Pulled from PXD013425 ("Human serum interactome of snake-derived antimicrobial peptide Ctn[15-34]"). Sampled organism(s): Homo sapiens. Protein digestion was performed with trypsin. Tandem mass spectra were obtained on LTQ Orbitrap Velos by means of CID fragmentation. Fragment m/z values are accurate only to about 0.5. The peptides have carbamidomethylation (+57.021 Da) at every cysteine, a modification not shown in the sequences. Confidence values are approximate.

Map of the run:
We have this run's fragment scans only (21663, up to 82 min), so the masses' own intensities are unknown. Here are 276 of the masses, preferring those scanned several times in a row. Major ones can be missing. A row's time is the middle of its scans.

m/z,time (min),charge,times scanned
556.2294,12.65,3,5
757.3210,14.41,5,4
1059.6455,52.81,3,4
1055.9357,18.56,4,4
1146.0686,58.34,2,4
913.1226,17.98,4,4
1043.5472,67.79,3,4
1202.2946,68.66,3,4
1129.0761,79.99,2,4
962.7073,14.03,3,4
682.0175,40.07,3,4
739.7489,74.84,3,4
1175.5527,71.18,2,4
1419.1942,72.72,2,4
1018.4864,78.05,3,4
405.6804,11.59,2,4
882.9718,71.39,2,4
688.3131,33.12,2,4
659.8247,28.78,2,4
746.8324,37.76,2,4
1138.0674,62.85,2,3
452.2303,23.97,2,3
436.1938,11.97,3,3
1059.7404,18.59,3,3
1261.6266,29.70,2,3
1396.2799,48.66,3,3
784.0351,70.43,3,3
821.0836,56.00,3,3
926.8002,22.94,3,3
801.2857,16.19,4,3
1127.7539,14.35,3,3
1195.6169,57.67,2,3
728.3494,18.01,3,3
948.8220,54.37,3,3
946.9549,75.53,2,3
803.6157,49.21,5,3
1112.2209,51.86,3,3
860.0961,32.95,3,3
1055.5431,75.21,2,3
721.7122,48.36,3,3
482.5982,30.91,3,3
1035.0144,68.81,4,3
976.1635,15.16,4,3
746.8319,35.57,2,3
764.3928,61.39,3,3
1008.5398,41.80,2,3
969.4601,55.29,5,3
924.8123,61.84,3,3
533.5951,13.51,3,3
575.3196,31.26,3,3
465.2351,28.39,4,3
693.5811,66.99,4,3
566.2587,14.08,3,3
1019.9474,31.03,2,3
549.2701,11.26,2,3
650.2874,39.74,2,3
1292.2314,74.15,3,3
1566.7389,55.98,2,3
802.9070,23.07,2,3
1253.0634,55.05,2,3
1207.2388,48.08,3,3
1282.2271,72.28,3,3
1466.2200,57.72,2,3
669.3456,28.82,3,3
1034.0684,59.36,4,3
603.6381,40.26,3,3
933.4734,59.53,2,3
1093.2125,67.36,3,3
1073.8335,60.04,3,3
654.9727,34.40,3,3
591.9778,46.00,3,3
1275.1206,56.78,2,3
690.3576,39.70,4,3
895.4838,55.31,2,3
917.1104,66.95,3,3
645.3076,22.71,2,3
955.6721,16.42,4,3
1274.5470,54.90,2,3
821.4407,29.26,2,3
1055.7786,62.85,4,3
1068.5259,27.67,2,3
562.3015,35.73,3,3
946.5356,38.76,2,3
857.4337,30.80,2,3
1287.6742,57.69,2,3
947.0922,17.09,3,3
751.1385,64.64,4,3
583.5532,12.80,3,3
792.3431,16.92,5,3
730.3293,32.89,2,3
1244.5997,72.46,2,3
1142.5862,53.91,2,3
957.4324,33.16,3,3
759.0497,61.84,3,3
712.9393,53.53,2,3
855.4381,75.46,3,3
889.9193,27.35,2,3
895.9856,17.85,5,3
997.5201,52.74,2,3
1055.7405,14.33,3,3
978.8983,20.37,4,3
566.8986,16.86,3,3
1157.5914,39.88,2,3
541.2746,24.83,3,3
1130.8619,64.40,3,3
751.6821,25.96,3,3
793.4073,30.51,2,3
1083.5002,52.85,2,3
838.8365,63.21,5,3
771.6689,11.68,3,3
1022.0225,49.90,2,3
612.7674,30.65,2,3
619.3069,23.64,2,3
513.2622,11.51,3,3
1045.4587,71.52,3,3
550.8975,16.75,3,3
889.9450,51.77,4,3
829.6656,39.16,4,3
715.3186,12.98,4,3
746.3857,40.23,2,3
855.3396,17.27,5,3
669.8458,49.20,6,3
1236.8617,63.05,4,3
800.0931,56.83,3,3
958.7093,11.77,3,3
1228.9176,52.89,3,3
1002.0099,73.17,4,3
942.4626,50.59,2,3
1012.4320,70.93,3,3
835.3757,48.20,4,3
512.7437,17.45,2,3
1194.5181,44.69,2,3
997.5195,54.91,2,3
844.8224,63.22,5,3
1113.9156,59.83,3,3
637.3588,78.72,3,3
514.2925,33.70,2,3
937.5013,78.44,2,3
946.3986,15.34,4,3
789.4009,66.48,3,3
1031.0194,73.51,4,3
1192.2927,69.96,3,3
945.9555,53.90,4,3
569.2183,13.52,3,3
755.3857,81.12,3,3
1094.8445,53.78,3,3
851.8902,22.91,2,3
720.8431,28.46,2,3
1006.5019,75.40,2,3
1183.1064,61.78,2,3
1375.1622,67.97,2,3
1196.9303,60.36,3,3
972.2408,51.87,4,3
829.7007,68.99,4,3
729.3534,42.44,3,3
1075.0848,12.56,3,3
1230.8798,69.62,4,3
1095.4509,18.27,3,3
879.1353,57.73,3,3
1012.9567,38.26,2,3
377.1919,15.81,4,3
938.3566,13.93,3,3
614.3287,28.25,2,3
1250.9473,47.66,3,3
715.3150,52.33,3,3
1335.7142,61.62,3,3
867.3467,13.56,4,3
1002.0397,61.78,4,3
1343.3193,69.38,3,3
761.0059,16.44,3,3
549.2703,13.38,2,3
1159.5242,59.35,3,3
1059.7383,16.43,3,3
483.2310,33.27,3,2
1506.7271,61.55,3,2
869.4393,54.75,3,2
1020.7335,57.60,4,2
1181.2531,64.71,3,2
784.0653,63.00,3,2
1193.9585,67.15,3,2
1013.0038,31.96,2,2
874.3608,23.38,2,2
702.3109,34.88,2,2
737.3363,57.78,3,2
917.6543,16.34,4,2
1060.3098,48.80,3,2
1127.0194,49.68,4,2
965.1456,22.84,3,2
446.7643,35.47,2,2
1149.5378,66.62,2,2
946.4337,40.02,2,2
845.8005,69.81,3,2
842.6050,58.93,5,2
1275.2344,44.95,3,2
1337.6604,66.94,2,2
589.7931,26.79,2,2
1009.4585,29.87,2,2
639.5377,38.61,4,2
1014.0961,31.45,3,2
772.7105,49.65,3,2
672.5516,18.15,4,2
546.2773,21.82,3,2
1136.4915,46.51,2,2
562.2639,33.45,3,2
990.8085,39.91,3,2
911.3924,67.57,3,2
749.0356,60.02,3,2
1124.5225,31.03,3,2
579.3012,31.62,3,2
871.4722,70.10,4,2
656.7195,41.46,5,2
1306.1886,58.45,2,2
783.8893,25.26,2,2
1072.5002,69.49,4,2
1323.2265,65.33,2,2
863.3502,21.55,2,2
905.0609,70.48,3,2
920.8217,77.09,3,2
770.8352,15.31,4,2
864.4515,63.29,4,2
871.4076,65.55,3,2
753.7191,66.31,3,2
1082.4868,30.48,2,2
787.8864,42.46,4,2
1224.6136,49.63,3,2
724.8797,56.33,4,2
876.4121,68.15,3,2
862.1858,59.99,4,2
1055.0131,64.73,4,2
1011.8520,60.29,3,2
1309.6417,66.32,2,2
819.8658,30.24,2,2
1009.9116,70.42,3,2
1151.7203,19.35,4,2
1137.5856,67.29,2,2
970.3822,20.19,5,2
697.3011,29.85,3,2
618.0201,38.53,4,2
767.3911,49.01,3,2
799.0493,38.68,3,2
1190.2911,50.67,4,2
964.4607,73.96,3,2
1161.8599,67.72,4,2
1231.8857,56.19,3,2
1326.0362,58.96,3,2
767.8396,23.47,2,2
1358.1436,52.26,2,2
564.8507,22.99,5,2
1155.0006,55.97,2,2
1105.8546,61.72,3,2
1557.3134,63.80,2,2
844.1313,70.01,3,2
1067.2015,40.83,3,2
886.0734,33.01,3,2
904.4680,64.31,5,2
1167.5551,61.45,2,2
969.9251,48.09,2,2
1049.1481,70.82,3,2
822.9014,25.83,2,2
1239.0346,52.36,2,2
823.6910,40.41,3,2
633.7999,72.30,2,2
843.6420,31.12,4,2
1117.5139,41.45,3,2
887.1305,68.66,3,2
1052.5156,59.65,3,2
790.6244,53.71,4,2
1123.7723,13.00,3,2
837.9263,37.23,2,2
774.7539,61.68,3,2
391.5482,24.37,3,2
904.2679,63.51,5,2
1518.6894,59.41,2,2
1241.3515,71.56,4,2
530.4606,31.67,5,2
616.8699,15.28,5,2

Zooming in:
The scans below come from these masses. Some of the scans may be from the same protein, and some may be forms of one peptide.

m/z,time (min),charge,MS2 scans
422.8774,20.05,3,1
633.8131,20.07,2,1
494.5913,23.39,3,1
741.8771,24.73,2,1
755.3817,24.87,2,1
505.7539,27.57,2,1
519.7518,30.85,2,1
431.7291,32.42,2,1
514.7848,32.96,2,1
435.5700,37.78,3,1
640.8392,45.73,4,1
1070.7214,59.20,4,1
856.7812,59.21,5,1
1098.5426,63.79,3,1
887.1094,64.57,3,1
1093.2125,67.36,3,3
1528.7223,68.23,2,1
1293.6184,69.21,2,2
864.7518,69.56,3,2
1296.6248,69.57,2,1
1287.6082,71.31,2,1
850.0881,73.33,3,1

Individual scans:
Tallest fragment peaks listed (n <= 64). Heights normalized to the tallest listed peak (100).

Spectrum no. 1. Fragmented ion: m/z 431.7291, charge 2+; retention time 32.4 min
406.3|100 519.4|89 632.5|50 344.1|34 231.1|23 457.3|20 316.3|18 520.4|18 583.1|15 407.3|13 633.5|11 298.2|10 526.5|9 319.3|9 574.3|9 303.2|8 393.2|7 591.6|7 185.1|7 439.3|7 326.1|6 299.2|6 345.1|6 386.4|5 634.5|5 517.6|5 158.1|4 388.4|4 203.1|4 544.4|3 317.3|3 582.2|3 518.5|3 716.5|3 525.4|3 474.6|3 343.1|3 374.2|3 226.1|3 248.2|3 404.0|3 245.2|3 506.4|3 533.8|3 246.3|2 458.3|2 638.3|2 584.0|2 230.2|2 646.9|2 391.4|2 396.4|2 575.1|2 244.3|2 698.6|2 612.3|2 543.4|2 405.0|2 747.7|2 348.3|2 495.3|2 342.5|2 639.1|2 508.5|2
Suggested sequence: N[+0.9840]DLISATK
Confidence: secure
Annotation:
ion	m/z
a(2)	203.1
y(2)-H2O	230.2
b(2)	231.1
y(2)	248.2
a(3)	316.3
y(3)	319.3
b(3)-H2O	326.1
b(3)	344.1
y(4)	406.3
y(4) isotope	407.3
b(4)-H2O	439.3
b(4)	457.3
b(4) isotope	458.3
y(5)	519.4
y(5) isotope	520.4
b(5)	544.4
y(6)	632.5
y(6) isotope	633.5
b(7)	716.5

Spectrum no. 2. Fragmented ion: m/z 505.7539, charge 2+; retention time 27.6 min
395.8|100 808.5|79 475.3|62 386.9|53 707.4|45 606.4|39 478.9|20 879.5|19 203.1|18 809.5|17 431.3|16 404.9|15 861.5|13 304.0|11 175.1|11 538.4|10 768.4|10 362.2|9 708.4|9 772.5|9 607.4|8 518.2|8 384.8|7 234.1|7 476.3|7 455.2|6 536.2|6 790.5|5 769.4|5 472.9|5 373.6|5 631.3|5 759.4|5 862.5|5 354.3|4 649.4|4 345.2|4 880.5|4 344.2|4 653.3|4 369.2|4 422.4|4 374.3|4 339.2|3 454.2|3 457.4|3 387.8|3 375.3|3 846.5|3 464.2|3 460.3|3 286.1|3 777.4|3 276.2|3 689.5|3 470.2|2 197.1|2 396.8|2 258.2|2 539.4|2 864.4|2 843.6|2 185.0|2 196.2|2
Suggested sequence: MATTMIQSK
Confidence: secure
Annotation:
ion	m/z
a(2)	175.1
b(2)-H2O	185.0
b(2)	203.1
y(2)	234.1
a(3)	276.2
b(3)-H2O	286.1
b(3) or y(5)++	304.0
y(3)-H2O	344.2
y(3)	362.2
y(7)-H2O++	395.8
y(7)++	404.9
y(8)-H2O++	431.3
y(4)-H2O	457.4
y(4)	475.3
y(4) isotope	476.3
b(5)-H2O	518.2
b(5)	536.2
y(5)	606.4
y(5) isotope	607.4
b(6)-H2O	631.3
b(6)	649.4
y(6)	707.4
y(6) isotope	708.4
b(7)-H2O	759.4
b(7)	777.4
y(7)-H2O	790.5
y(7)	808.5
y(7) isotope	809.5
b(8)-H2O	846.5
y(8)-H2O	861.5
b(8)	864.4
y(8)	879.5
y(8) isotope	880.5

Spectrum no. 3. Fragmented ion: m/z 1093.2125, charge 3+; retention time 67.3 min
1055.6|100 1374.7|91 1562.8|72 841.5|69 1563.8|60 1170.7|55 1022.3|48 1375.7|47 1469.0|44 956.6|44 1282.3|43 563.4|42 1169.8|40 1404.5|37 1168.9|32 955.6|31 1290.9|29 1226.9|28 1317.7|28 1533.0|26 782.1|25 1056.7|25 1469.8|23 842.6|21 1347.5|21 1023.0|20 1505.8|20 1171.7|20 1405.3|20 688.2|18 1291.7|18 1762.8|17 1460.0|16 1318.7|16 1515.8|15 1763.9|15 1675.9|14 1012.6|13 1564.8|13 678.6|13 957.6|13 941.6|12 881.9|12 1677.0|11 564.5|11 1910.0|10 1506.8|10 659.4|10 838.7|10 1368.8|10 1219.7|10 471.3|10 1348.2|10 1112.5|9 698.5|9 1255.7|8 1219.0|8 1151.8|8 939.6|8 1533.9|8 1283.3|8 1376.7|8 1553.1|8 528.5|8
Suggested sequence: NVKENIQDNISLFSLGMGFDVDYDFLKR
Confidence: secure
Annotation:
ion	m/z
b(4)	471.3
y(4)	563.4
y(4) isotope	564.5
y(10)++	659.4
y(5)	678.6
y(11)++	688.2
b(6)	698.5
y(13)++	782.1
y(14)++	838.7
y(6)	841.5
y(6) isotope	842.6
y(15)++	881.9
y(7)-NH3	939.6
b(8)	941.6
y(16)++	955.6
y(7)	956.6
y(7) isotope	957.6
y(26)+++	1022.3
y(8) or b(9)	1055.6
y(19)++ or b(20)++	1112.5
y(9)	1170.7
y(9) isotope	1171.7
b(22)++	1219.0
y(21)++	1226.9
b(11)	1255.7
y(22)++	1290.9
y(10)	1317.7
y(10) isotope	1318.7
y(23)++	1347.5
b(12)	1368.8
y(11)	1374.7
y(11) isotope	1375.7
y(24)++	1404.5
y(25)-H2O++	1460.0
y(25)++	1469.0
y(12)	1505.8
y(12) isotope	1506.8
b(13)	1515.8
y(26)++	1533.0
y(13)	1562.8
y(13) isotope	1563.8
y(14)	1675.9
y(14) isotope	1677.0
y(15)	1762.8
y(15) isotope	1763.9
y(16)	1910.0

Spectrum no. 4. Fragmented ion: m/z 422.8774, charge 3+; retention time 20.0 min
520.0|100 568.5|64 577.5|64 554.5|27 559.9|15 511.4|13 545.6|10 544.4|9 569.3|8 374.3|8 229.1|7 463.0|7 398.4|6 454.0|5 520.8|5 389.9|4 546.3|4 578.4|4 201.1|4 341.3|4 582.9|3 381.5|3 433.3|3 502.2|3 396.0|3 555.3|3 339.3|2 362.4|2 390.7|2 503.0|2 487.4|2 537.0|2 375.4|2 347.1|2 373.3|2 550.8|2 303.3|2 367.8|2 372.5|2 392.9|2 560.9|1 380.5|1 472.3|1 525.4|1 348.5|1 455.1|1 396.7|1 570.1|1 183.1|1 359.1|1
Suggested sequence: LS[+27.9949]NENHGIAQR
Confidence: probable
Annotation:
ion	m/z
a(2)	201.1
b(2)	229.1
b(6)++	362.4
y(3)	374.3
y(3) isotope	375.4
y(7)++	398.4
y(8)++	463.0
y(4)	487.4
y(9)++	520.0
y(5)	544.4
y(10)-H2O++	568.5
y(10)++	577.5

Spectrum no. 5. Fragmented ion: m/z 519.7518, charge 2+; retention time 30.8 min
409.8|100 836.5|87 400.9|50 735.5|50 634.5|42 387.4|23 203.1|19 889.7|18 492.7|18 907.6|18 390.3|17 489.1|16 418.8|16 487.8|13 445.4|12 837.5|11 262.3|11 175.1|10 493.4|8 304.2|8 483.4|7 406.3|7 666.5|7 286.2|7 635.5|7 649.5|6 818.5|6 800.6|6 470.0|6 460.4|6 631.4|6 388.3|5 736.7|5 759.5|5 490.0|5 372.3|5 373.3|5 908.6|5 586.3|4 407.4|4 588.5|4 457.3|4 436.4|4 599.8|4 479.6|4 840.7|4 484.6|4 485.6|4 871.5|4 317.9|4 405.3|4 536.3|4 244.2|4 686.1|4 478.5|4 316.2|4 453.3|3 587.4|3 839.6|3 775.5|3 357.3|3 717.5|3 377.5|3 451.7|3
Relative to scan 2, this peptide measures about 28.00 Da heavier. Shared peaks include scan 2's b(2), b(5) and b(6). Moved by the same mass: scan 2's y(2) to 262.3, y(3) to 390.3, y(5) to 634.5, y(6) to 735.5, y(7) to 836.5.
Suggested sequence: MATTMIQS[+27.9949]K
Confidence: probable
Annotation:
ion	m/z
a(2)	175.1
b(2)	203.1
y(2)-H2O	244.2
y(2)	262.3
b(3)-H2O	286.2
b(3)	304.2
y(3)-H2O	372.3
b(4)-H2O	387.4
b(4)-H2O isotope	388.3
y(3)	390.3
b(4)	405.3
y(7)-H2O++	409.8
y(7)++	418.8
y(8)-H2O++	445.4
b(5)	536.3
b(6)-H2O	631.4
y(5)	634.5
y(5) isotope	635.5
b(6)	649.5
y(6)-H2O	717.5
y(6)	735.5
y(6) isotope	736.7
b(7)-H2O	759.5
y(7)-H2O	818.5
y(7)	836.5
y(7) isotope	837.5
y(8)	907.6
y(8) isotope	908.6

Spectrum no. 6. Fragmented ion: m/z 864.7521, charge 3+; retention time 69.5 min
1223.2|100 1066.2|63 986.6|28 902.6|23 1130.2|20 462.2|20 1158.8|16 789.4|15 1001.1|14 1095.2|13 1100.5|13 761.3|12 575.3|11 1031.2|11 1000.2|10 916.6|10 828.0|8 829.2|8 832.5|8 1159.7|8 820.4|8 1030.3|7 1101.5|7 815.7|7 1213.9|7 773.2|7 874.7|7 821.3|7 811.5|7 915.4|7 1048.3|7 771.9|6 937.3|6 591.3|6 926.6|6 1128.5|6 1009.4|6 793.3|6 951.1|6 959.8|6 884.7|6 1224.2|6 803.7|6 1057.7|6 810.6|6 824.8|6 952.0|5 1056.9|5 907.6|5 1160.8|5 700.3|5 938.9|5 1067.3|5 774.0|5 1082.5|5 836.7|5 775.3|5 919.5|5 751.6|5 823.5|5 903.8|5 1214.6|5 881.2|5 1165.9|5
Suggested sequence: STAAM[+15.9949]STYTGIFTDQVLS[+27.9949]VLKGEE
Confidence: probable
Annotation:
ion	m/z
y(4)	462.2
y(5)	575.3
y(7)	789.4
b(17)++ or y(8)	902.6
b(19)++	1009.4
b(20)++	1066.2
b(11)-H2O	1082.5
b(11)	1100.5
b(11) isotope	1101.5
b(21)++	1130.2
b(22)++	1158.8
b(23)++	1223.2

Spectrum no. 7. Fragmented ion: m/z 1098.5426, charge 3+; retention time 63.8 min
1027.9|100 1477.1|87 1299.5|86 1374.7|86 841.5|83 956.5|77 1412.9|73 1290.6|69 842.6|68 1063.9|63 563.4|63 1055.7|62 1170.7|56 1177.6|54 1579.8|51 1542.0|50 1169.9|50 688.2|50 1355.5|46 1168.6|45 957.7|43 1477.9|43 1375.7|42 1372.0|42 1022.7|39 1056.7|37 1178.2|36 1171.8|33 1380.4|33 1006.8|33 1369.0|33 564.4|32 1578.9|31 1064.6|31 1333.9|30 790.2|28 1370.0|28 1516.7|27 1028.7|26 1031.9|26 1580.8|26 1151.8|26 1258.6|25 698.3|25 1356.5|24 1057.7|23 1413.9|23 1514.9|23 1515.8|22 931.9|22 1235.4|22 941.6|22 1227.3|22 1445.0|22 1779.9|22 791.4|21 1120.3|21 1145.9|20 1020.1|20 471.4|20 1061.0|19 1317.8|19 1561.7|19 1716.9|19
Compared with scan 3, this peptide measures about 15.99 Da heavier. Shared peaks include scan 3's b(12), y(4), y(6), y(7), y(9), y(10), y(11) and y(11)++. Moved by the same mass, divided by the ion's charge: that scan's b(22)++ to 1227.3, y(13) to 1578.9, y(13)++ to 790.2, y(23)++ to 1355.5, y(25)++ to 1477.1.
Suggested sequence: NVKENIQDNISLFSLGM[+15.9949]GFDVDYDFLKR
Confidence: secure
Annotation:
ion	m/z
b(4) or b(8)++	471.4
y(4)	563.4
y(11)++	688.2
b(6)	698.3
y(13)++	790.2
y(6)	841.5
b(8)	941.6
y(7)	956.5
y(7) isotope	957.7
y(17)++	1020.1
y(26)+++	1027.9
y(8)	1055.7
y(8) isotope	1056.7
y(27)+++	1061.0
y(18)++	1063.9
b(20)++ or y(19)++	1120.3
b(10)	1168.6
b(21)++	1169.9
y(9)	1170.7
y(9) isotope	1171.8
y(20)++	1177.6
b(22)++	1227.3
y(10)	1317.8
y(23)++	1355.5
b(12)	1369.0
b(12) isotope	1370.0
y(11)	1374.7
y(11) isotope	1375.7
y(25)++	1477.1
y(13)-NH3	1561.7
y(13)	1578.9

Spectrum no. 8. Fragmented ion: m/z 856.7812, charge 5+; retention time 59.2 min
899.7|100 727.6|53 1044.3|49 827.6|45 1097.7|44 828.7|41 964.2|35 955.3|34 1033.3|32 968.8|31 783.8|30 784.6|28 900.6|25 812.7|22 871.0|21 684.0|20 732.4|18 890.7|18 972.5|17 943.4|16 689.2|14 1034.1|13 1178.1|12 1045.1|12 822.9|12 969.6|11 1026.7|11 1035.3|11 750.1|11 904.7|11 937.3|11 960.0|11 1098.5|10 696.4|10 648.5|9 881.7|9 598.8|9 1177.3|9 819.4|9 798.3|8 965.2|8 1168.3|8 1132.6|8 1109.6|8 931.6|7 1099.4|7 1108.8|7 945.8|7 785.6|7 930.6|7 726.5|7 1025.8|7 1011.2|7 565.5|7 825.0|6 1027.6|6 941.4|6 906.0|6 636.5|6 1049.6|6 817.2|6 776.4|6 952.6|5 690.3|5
Suggested sequence: GKQYWEYQFQHQPSQEECEGSSLSAVFEHFAMMQR
Confidence: secure
Annotation:
ion	m/z
y(9)++	598.8
y(5)	636.5
y(10)++	648.5
y(11)++	684.0
y(18)+++	696.4
y(12)++	727.6
b(12)++	812.7
y(14)++	827.6
b(14)++	904.7
b(7)	955.3
y(17)++	964.2
b(15)++	968.8
b(16)++	1033.3
y(18)++	1044.3
y(8)	1049.6
b(17)++	1097.7
y(19)++	1108.8

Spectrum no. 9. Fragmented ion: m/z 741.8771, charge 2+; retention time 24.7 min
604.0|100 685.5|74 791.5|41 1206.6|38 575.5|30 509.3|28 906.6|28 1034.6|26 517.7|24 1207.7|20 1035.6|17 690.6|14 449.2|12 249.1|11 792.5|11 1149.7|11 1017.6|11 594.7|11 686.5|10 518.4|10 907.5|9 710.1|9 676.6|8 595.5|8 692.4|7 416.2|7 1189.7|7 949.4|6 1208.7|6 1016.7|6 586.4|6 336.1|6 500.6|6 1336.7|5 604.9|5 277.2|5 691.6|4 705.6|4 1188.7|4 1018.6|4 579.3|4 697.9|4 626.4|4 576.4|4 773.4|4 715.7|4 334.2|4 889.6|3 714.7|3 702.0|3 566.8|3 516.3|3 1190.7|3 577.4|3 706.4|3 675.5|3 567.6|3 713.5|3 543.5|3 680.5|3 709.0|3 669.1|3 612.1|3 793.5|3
Suggested sequence: IYGN[+0.9840]QDTSSQLKK
Confidence: secure
Annotation:
ion	m/z
a(2)	249.1
b(2)	277.2
b(3)	334.2
b(4)	449.2
y(4)	516.3
y(9)++	517.7
y(10)++	575.5
y(5)-NH3	586.4
y(11)++	604.0
y(12)++	685.5
y(6)	690.6
y(6) isotope	691.6
b(6)	692.4
y(7)-H2O	773.4
y(7)	791.5
y(7) isotope	792.5
y(8)-NH3	889.6
y(8)	906.6
y(8) isotope	907.5
b(9)-H2O	949.4
y(9)-H2O	1016.7
y(9)-NH3	1017.6
y(9)-NH3 isotope	1018.6
y(9)	1034.6
y(9) isotope	1035.6
y(10)	1149.7
y(11)-H2O	1188.7
y(11)-NH3	1189.7
y(11)	1206.6
y(11) isotope	1207.7
b(12)	1336.7

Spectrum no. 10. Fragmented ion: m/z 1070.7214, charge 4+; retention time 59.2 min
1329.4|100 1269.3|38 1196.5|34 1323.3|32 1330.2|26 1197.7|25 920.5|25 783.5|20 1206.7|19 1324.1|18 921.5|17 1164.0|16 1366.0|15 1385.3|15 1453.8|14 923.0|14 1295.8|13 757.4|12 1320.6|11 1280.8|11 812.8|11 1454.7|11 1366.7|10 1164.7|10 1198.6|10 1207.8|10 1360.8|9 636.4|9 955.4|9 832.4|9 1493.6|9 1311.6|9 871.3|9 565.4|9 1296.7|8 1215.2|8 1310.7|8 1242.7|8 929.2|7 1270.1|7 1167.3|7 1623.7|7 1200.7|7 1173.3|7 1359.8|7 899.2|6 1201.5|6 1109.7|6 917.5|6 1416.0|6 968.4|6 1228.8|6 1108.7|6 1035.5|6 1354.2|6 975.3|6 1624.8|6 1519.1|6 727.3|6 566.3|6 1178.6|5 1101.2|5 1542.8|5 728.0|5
The same neutral mass as scan 8, at another charge and at about the same time. The peaks in common include that scan's b(7), y(5), y(12)++ and y(19)++.
Suggested sequence: GKQYWEYQFQHQPSQEECEGSSLSAVFEHFAMMQR
Confidence: secure
Annotation:
ion	m/z
y(4)	565.4
y(5)	636.4
y(12)++	727.3
y(6)	783.5
y(7)	920.5
y(7) isotope	921.5
b(7)	955.4
y(19)++	1108.7
y(20)++	1173.3
y(9)-H2O	1178.6
y(9)	1196.5
y(9) isotope	1197.7
y(30)+++	1206.7
y(22)++	1280.8
y(10)	1295.8
y(10) isotope	1296.7
y(32)+++	1323.3
y(23)++	1329.4
y(33)+++	1366.0
y(11)	1366.7
y(12)	1453.8
y(12) isotope	1454.7
b(25)++	1493.6
b(26)++	1542.8
b(12)	1623.7
b(12) isotope	1624.8

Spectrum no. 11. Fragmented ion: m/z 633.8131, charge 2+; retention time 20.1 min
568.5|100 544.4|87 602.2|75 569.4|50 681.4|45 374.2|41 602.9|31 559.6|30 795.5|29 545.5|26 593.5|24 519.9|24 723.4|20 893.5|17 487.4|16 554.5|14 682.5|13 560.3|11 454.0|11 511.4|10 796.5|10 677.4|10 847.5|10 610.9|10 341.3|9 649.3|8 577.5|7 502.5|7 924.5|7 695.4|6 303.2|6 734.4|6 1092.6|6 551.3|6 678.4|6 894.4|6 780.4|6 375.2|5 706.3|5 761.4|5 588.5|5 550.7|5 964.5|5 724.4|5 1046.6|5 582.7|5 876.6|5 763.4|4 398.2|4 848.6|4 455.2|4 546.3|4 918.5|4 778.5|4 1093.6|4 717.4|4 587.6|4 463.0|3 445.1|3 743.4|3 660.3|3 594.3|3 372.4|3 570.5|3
The same neutral mass as scan 4, in a different charge state and at about the same time. Recurring here: scan 4's y(3), y(4), y(5), y(7)++ and y(9)++.
Suggested sequence: LS[+27.9949]NENHGIAQR
Confidence: probable
Annotation:
ion	m/z
y(2)	303.2
y(6)++	341.3
y(3)	374.2
y(3) isotope	375.2
y(7)++	398.2
y(8)-H2O++	454.0
y(4)	487.4
y(9)++	519.9
y(5)	544.4
y(5) isotope	545.5
y(10)-H2O++	568.5
y(6)	681.4
y(6) isotope	682.5
b(6)-NH3	706.3
b(6)	723.4
b(6) isotope	724.4
b(7)-NH3	763.4
y(7)-NH3	778.5
b(7)	780.4
y(7)	795.5
y(7) isotope	796.5
b(8)	893.5
b(8) isotope	894.4
y(8)	924.5
b(9)	964.5
b(10)	1092.6
b(10) isotope	1093.6

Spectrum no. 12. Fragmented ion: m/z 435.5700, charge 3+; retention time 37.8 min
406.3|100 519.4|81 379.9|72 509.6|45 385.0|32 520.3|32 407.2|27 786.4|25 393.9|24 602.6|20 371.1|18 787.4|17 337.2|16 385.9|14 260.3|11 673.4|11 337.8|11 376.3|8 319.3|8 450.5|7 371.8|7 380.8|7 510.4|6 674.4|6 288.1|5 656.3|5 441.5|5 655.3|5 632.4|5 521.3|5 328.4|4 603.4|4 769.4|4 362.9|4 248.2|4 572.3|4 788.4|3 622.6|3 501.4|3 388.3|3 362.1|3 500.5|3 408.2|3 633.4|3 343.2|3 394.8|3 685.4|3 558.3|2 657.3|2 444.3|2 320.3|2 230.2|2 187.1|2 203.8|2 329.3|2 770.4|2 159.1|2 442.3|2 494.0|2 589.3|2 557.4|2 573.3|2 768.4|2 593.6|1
Against scan 1, the neutral mass is about 442.24 Da heavier. The peaks in common include that scan's y(2), y(3), y(4), y(5) and y(6). Moved by the same mass: that scan's b(2) to 673.4 (b(5) here), b(3) to 786.4 (b(6) here).
Suggested sequence: TWRNDLISATK
Confidence: secure
Annotation:
ion	m/z
immonium W	159.1
y(2)-H2O	230.2
y(2)	248.2
y(5)++ or a(2)	260.3
b(2)	288.1
y(3)	319.3
b(5)++	337.2
y(4)-H2O	388.3
b(6)++	393.9
y(4)	406.3
y(4) isotope	407.2
b(3)	444.3
b(7)++	450.5
y(9)++	509.6
y(5)	519.4
y(5) isotope	520.3
b(4)	558.3
y(10)++	602.6
y(6)	632.4
y(6) isotope	633.4
b(5)-H2O	655.3
b(5)-NH3	656.3
b(5)-NH3 isotope	657.3
b(5)	673.4
b(5) isotope	674.4
b(6)-NH3	769.4
b(6)-NH3 isotope	770.4
b(6)	786.4

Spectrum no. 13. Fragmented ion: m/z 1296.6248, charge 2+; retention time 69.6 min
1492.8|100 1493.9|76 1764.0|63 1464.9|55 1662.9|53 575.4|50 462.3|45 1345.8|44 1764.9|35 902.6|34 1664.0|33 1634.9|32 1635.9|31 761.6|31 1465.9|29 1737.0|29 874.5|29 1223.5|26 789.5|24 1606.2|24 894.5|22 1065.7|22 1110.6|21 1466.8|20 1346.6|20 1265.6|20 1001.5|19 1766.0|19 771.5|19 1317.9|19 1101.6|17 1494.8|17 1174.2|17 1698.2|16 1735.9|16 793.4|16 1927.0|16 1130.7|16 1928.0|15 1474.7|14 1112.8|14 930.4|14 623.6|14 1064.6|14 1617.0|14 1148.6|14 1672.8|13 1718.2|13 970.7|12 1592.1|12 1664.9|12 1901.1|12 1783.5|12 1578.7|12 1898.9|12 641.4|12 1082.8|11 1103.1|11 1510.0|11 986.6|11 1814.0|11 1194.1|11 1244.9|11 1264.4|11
The same neutral mass as scan 6, at another charge and at about the same time. The peaks in common include that scan's y(4), y(5) and y(7).
Suggested sequence: STAAM[+15.9949]STYTGIFTDQVLS[+27.9949]VLKGEE
Confidence: favoured
Annotation:
ion	m/z
y(4)	462.3
y(5)	575.4
y(7)-H2O	771.5
y(7)	789.5
y(8)	902.6
b(9)	930.4
y(9)	1001.5
y(12)	1345.8
y(12) isotope	1346.6
y(13)	1492.8
y(13) isotope	1493.9
y(15)	1662.9
y(15) isotope	1664.0
b(16)-H2O	1672.8
y(16)	1764.0
y(16) isotope	1764.9
y(17)	1927.0
y(17) isotope	1928.0

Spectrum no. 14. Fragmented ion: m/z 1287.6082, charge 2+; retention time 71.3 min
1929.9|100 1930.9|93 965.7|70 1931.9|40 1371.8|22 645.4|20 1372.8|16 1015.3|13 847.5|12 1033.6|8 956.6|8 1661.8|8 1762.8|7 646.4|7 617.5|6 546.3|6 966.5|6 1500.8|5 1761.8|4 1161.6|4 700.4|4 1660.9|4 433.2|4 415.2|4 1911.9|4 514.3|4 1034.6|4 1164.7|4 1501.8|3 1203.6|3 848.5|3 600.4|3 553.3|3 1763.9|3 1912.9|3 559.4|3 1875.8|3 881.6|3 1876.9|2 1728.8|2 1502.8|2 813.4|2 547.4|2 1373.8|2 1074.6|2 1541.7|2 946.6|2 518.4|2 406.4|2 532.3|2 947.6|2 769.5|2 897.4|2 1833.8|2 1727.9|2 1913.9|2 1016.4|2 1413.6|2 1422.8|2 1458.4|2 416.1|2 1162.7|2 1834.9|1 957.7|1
Suggested sequence: MDWLVPATCEPIQSVFFFSGDK
Confidence: secure
Annotation:
ion	m/z
y(4)	406.4
b(3)-H2O	415.2
b(3)	433.2
a(4)	518.4
b(4)	546.3
b(4) isotope	547.4
y(5)	553.3
a(5)	617.5
b(5)	645.4
b(5) isotope	646.4
y(6)	700.4
b(7)	813.4
y(7)	847.5
y(7) isotope	848.5
y(15)++	881.6
y(8)	946.6
y(17)-H2O++	956.6
y(17)++	965.7
y(18)++	1015.3
y(9)	1033.6
y(9) isotope	1034.6
b(9)	1074.6
y(10)	1161.6
y(10) isotope	1162.7
y(20)++	1164.7
b(10)	1203.6
y(12)	1371.8
y(12) isotope	1372.8
y(13)	1500.8
y(13) isotope	1501.8
b(13)	1541.7
y(14)	1660.9
b(15)	1727.9
y(15)	1761.8
y(17)-H2O	1911.9
y(17)	1929.9
y(17) isotope	1930.9

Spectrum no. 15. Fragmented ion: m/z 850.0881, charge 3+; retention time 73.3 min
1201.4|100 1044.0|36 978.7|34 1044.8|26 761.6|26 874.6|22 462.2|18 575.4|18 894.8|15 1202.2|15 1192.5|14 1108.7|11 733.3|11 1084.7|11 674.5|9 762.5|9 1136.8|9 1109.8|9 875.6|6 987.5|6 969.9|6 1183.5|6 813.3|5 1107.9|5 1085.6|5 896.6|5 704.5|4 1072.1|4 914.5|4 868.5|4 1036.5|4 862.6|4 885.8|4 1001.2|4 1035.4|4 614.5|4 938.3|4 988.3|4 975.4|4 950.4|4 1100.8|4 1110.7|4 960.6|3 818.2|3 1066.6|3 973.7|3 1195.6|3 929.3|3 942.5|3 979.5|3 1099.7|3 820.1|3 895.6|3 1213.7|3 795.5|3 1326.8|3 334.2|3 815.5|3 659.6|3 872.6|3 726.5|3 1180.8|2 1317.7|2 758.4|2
Compared with scan 6, this peptide measures about 43.99 Da lighter. The peaks in common include scan 6's y(5). Moved by the same mass, divided by the ion's charge: scan 6's b(19)++ to 987.5, b(22)++ to 1136.8, b(23)++ to 1201.4.
Suggested sequence: STAAMSTYTGIFTDQVLSVLKGEE
Confidence: secure
Annotation:
ion	m/z
y(3)	334.2
y(4) or b(5)	462.2
y(5)	575.4
y(12)++	659.6
y(6)	674.5
y(13)++	733.3
y(7)	761.6
y(7) isotope	762.5
b(8)-H2O	795.5
b(8)	813.3
y(15)++	818.2
y(16)++	868.5
y(8)	874.6
y(8) isotope	875.6
b(17)++	894.8
b(9)	914.5
y(9)	973.7
b(19)-H2O++	978.7
b(19)++	987.5
y(19)++ or b(20)++	1044.0
b(11)-H2O	1066.6
b(11) or y(10)-NH3	1084.7
b(22)++	1136.8
y(22)++	1180.8
b(23)++	1201.4
y(12)	1317.7

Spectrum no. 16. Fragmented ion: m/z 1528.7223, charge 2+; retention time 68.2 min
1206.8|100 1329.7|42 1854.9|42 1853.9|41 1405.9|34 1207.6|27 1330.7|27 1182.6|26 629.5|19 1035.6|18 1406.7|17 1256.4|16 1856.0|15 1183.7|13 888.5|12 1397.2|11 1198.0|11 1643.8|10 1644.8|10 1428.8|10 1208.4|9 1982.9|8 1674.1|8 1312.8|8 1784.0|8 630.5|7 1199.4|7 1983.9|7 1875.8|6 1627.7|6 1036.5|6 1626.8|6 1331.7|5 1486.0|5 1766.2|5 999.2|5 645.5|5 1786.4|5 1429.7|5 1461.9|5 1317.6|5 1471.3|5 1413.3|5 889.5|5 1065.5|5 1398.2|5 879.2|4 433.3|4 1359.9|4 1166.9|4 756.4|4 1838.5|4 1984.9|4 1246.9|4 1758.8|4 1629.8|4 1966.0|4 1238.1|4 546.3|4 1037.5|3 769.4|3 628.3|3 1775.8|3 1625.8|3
Compared with scan 14, the neutral mass is about 482.23 Da heavier. Recurring here: scan 14's b(3), b(4) and b(5). Moved by the same mass: that scan's y(4) to 888.5 (y(7) here), y(5) to 1035.6 (y(8) here), y(6) to 1182.6 (y(9) here), y(7) to 1329.7 (y(10) here), y(8) to 1428.8 (y(11) here).
Suggested sequence: MDWLVPATCEPIQSVFFFSGDKYYR
Confidence: secure
Annotation:
ion	m/z
b(3)	433.3
b(4)	546.3
b(5)-NH3	628.3
y(4)	629.5
y(4) isotope	630.5
b(5)	645.5
y(14)++	879.2
y(7)	888.5
y(7) isotope	889.5
y(8)	1035.6
y(8) isotope	1036.5
y(9)	1182.6
y(9) isotope	1183.7
y(20)++	1206.8
y(21)++	1256.4
y(22)++	1312.8
y(10)	1329.7
y(10) isotope	1330.7
y(23)++	1405.9
y(11)	1428.8
y(11) isotope	1429.7
y(13)-H2O	1625.8
y(13)-NH3	1626.8
y(13)-NH3 isotope	1627.7
y(13)	1643.8
y(13) isotope	1644.8
y(15)	1853.9
y(15) isotope	1854.9
y(16)-NH3	1966.0
y(16)	1982.9
y(16) isotope	1983.9

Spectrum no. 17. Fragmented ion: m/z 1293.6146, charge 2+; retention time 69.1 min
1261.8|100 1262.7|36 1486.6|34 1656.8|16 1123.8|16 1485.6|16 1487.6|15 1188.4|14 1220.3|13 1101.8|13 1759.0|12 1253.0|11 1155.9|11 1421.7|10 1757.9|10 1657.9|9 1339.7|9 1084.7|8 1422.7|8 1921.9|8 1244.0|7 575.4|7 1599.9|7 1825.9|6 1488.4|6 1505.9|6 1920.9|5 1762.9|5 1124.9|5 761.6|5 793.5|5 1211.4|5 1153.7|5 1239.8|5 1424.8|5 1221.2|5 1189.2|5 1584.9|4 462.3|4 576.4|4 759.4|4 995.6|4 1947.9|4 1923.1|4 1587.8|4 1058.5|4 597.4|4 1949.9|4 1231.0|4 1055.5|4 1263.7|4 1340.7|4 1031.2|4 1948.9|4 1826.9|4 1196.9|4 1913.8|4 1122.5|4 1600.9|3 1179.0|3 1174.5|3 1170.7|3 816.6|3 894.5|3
Compared with scan 6, the neutral mass is about 6.02 Da lighter. Recurring here: that scan's y(4) and y(5). Moved by the same mass, divided by the ion's charge: scan 6's b(22)++ to 1155.9, b(23)++ to 1220.3.
Suggested sequence: STAAM[+15.9949]STYTGIFTDQVLSVLKGEE + a sodium ion in place of a proton (+21.982 Da) (site open)
Confidence: probable
Annotation:
ion	m/z
y(4)	462.3
y(5)	575.4
y(7)	761.6
y(10)-NH3	1084.7
y(10)	1101.8
b(22)++	1155.9
b(23)++	1220.3
y(12)	1339.7
y(12) isotope	1340.7
b(14)	1485.6
y(13)	1486.6
y(13) isotope	1487.6
y(14)	1599.9
y(14) isotope	1600.9
y(15)	1656.8
y(15) isotope	1657.9
y(16)	1757.9
y(16) isotope	1759.0
b(17)	1825.9
b(17) isotope	1826.9
y(17)	1920.9
y(17) isotope	1921.9

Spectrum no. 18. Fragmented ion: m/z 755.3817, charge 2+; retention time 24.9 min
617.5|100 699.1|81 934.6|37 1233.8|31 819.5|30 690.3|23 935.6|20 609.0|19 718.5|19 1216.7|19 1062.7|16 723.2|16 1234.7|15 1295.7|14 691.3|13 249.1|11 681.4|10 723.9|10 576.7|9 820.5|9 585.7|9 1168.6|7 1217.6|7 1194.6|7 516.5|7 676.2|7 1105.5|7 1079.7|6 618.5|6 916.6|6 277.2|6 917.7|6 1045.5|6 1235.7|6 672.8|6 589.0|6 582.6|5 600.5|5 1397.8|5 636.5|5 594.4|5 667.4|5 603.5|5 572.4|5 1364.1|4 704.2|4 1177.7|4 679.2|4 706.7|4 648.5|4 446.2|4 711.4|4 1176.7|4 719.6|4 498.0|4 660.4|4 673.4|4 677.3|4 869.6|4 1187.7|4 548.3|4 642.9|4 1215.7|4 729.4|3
Suggested sequence: IYGNQDT[+27.9949]SSQLKK
Confidence: uncertain
Not ruled out: IYGNQDTS[+27.9949]SQLKK - outside chance; IYGNQDTSS[+27.9949]QLKK - outside chance
Localization is not certain.
Annotation for the leading candidate:
ion	m/z
a(2)	249.1
b(2)	277.2
y(4)	516.5
a(5)	548.3
b(5)	576.7
y(5)-H2O	585.7
y(10)++	589.0
y(5)	603.5
y(11)++	617.5
y(6) or y(12)-H2O++	690.3
y(12)++	699.1
y(7)	819.5
y(8)-H2O	916.6
y(8)	934.6
y(8) isotope	935.6
y(9)	1062.7
b(10)-NH3	1105.5
y(10)	1176.7
y(11)-H2O	1215.7
y(11)-NH3	1216.7
y(11)	1233.8
y(11) isotope	1234.7

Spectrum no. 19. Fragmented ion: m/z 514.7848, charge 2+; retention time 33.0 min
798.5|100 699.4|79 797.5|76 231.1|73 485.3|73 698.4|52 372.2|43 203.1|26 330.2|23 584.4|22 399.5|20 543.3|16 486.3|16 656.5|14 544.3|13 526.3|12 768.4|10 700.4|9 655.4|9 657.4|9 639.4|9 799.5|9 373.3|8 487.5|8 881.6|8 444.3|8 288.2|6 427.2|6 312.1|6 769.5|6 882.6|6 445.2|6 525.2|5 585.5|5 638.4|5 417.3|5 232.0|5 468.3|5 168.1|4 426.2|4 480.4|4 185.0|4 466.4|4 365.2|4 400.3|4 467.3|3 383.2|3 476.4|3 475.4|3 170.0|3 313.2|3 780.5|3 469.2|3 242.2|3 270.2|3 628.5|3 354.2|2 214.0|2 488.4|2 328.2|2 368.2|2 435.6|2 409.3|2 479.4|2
Suggested sequence: TEVN[+0.9840]VLPGAK
Confidence: favoured
Not ruled out: TEVNVLPGAK as its M+1 isotope - outside chance
The extra dalton could be deamidation or an isotope peak.
Annotation for the leading candidate:
ion	m/z
a(2)	203.1
b(2)	231.1
b(3)-H2O	312.1
b(3)	330.2
y(4)-H2O	354.2
y(4)	372.2
y(4) isotope	373.3
a(4)	417.3
b(4)-H2O	427.2
b(4)	445.2
y(5)-NH3	468.3
y(5)	485.3
y(5) isotope	486.3
b(5)-H2O	526.3
b(5)	544.3
y(6)	584.4
y(6) isotope	585.5
b(6)-H2O	639.4
b(6)	657.4
y(7)	699.4
y(7) isotope	700.4
y(8)-H2O	780.5
y(8)	798.5
y(8) isotope	799.5

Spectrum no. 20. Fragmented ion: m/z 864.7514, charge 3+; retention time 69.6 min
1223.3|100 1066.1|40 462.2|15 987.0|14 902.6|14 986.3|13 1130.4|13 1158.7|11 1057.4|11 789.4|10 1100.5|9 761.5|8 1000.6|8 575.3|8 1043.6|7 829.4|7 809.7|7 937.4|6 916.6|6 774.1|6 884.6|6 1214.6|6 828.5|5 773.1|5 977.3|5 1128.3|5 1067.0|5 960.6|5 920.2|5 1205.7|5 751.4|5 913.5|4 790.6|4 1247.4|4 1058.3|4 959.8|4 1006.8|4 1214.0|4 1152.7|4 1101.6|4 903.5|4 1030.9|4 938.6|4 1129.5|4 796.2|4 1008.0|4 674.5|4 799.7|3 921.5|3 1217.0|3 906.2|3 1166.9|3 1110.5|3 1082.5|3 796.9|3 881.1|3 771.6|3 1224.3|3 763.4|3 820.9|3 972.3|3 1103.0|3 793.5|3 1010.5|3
The same precursor as scan 6 and at about the same time. Shared peaks include scan 6's b(11), b(20)++, b(21)++, b(22)++, b(23)++, y(4), y(5) and y(7).
Suggested sequence: STAAM[+15.9949]STYTGIFTDQVLS[+27.9949]VLKGEE
Confidence: probable
Annotation:
ion	m/z
y(4)	462.2
y(5)	575.3
y(6)	674.5
y(7)	789.4
b(8)	829.4
y(8) or b(17)++	902.6
b(19)-H2O++	1000.6
b(20)++	1066.1
b(11)-H2O	1082.5
b(11)	1100.5
b(11) isotope	1101.6
b(21)++	1130.4
b(22)++	1158.7
b(23)++	1223.3

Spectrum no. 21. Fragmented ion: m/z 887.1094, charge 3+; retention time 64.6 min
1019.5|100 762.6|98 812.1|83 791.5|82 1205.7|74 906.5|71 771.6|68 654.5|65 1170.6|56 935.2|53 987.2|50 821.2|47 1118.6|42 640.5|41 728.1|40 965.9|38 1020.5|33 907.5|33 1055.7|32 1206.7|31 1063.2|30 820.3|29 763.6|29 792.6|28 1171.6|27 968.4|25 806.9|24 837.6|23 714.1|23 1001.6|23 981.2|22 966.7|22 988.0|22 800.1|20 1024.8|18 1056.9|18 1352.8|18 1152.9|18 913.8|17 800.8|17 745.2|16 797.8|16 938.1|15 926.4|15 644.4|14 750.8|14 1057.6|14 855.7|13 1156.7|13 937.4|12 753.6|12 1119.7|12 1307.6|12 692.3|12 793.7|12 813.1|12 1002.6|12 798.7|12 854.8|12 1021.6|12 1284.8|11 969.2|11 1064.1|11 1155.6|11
Suggested sequence: T[+27.9949]ILDDLRAEDHFSVIDFNQNIR
Confidence: uncertain
Not ruled out: [+27.9949]-TILDDLRAEDHFSVIDFNQNIR - outside chance
Localization is not certain.
Annotation for the leading candidate:
ion	m/z
y(5)	644.4
b(11)++	654.5
b(12)++	728.1
b(13)-H2O++	762.6
b(13)++	771.6
y(6)	791.5
y(6) isotope	792.6
b(14)-H2O++	812.1
b(14)++	821.2
y(7)	906.5
y(7) isotope	907.5
b(16)++	935.2
y(16)++	981.2
y(8)-H2O	1001.6
y(8)	1019.5
y(8) isotope	1020.5
b(9)	1055.7
b(9) isotope	1056.9
y(9)	1118.6
y(9) isotope	1119.7
y(19)++	1152.9
b(10)	1170.6
b(10) isotope	1171.6
y(10)	1205.7
y(10) isotope	1206.7
b(11)	1307.6
y(11)	1352.8

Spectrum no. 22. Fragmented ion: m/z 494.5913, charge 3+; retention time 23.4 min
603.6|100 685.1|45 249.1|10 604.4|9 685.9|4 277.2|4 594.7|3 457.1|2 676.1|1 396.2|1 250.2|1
Suggested sequence: IYGNQDTSSQLKK
Confidence: probable
Annotation:
ion	m/z
a(2)	249.1
b(2)	277.2
y(11)++ or y(5)	603.6
y(12)++	685.1

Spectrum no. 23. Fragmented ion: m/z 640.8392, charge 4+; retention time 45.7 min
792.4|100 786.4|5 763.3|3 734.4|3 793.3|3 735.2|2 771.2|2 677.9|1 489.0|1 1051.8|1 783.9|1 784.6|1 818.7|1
Suggested sequence: [+42.0106]-LSHADLLDARLGM[+15.9949]KDAAELLGHR
Confidence: uncertain
Annotation:
ion	m/z
b(7)	792.4
b(7) isotope	793.3

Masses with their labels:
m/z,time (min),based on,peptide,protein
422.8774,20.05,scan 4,LS[+27.9949]NENHGIAQR,ITIH2
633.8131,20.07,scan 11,LS[+27.9949]NENHGIAQR,ITIH2
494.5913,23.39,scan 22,IYGNQDTSSQLKK,ITIH2
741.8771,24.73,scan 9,IYGN[+0.9840]QDTSSQLKK,ITIH2
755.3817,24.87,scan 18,IYGNQDT[+27.9949]SSQLKK (site uncertain),ITIH2
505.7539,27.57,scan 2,MATTMIQSK,ITIH2
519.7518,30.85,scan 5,MATTMIQS[+27.9949]K,ITIH2
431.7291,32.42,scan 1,N[+0.9840]DLISATK,ITIH2 (or a close relative)
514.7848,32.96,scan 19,TEVN[+0.9840]VLPGAK (uncertain),ITIH2
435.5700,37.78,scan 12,TWRNDLISATK,ITIH2
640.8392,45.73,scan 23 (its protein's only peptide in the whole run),[+42.0106]-LSHADLLDARLGM[+15.9949]KDAAELLGHR (uncertain),"OTP, if the peptide is right (rests on one peptide)"
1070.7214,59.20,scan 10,GKQYWEYQFQHQPSQEECEGSSLSAVFEHFAMMQR,VTN
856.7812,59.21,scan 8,GKQYWEYQFQHQPSQEECEGSSLSAVFEHFAMMQR,VTN
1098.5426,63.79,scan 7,NVKENIQDNISLFSLGM[+15.9949]GFDVDYDFLKR,ITIH2
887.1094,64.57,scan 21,T[+27.9949]ILDDLRAEDHFSVIDFNQNIR (site uncertain),ITIH2
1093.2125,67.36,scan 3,NVKENIQDNISLFSLGMGFDVDYDFLKR,ITIH2
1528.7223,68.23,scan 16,MDWLVPATCEPIQSVFFFSGDKYYR,VTN
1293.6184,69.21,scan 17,"STAAM[+15.9949]STYTGIFTDQVLSVLKGEE and a sodium ion in place of a proton (+21.982 Da), position not fixed by the fragments",APOC2
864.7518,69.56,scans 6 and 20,STAAM[+15.9949]STYTGIFTDQVLS[+27.9949]VLKGEE,APOC2
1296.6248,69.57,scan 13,STAAM[+15.9949]STYTGIFTDQVLS[+27.9949]VLKGEE (uncertain),"APOC2, if the peptide is right"
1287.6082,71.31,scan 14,MDWLVPATCEPIQSVFFFSGDK,VTN
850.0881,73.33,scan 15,STAAMSTYTGIFTDQVLSVLKGEE,APOC2

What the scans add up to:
- Scans 1, 2, 3, 4, 5, 7, 9, 11, 12, 18, 19, 21 and 22: 8 peptides of Inter-alpha-trypsin inhibitor heavy chain H2 (ITIH2, P19823). These scans cover residues 85-93, 167-176, 335-367 and 437-488 of its 946 residues. 1 of the peptides could also come from a close relative.
- Scans 8, 10, 14 and 16: 3 peptides of Vitronectin (VTN, P04004). These scans cover residues 276-310 and 422-446 of its 478 residues.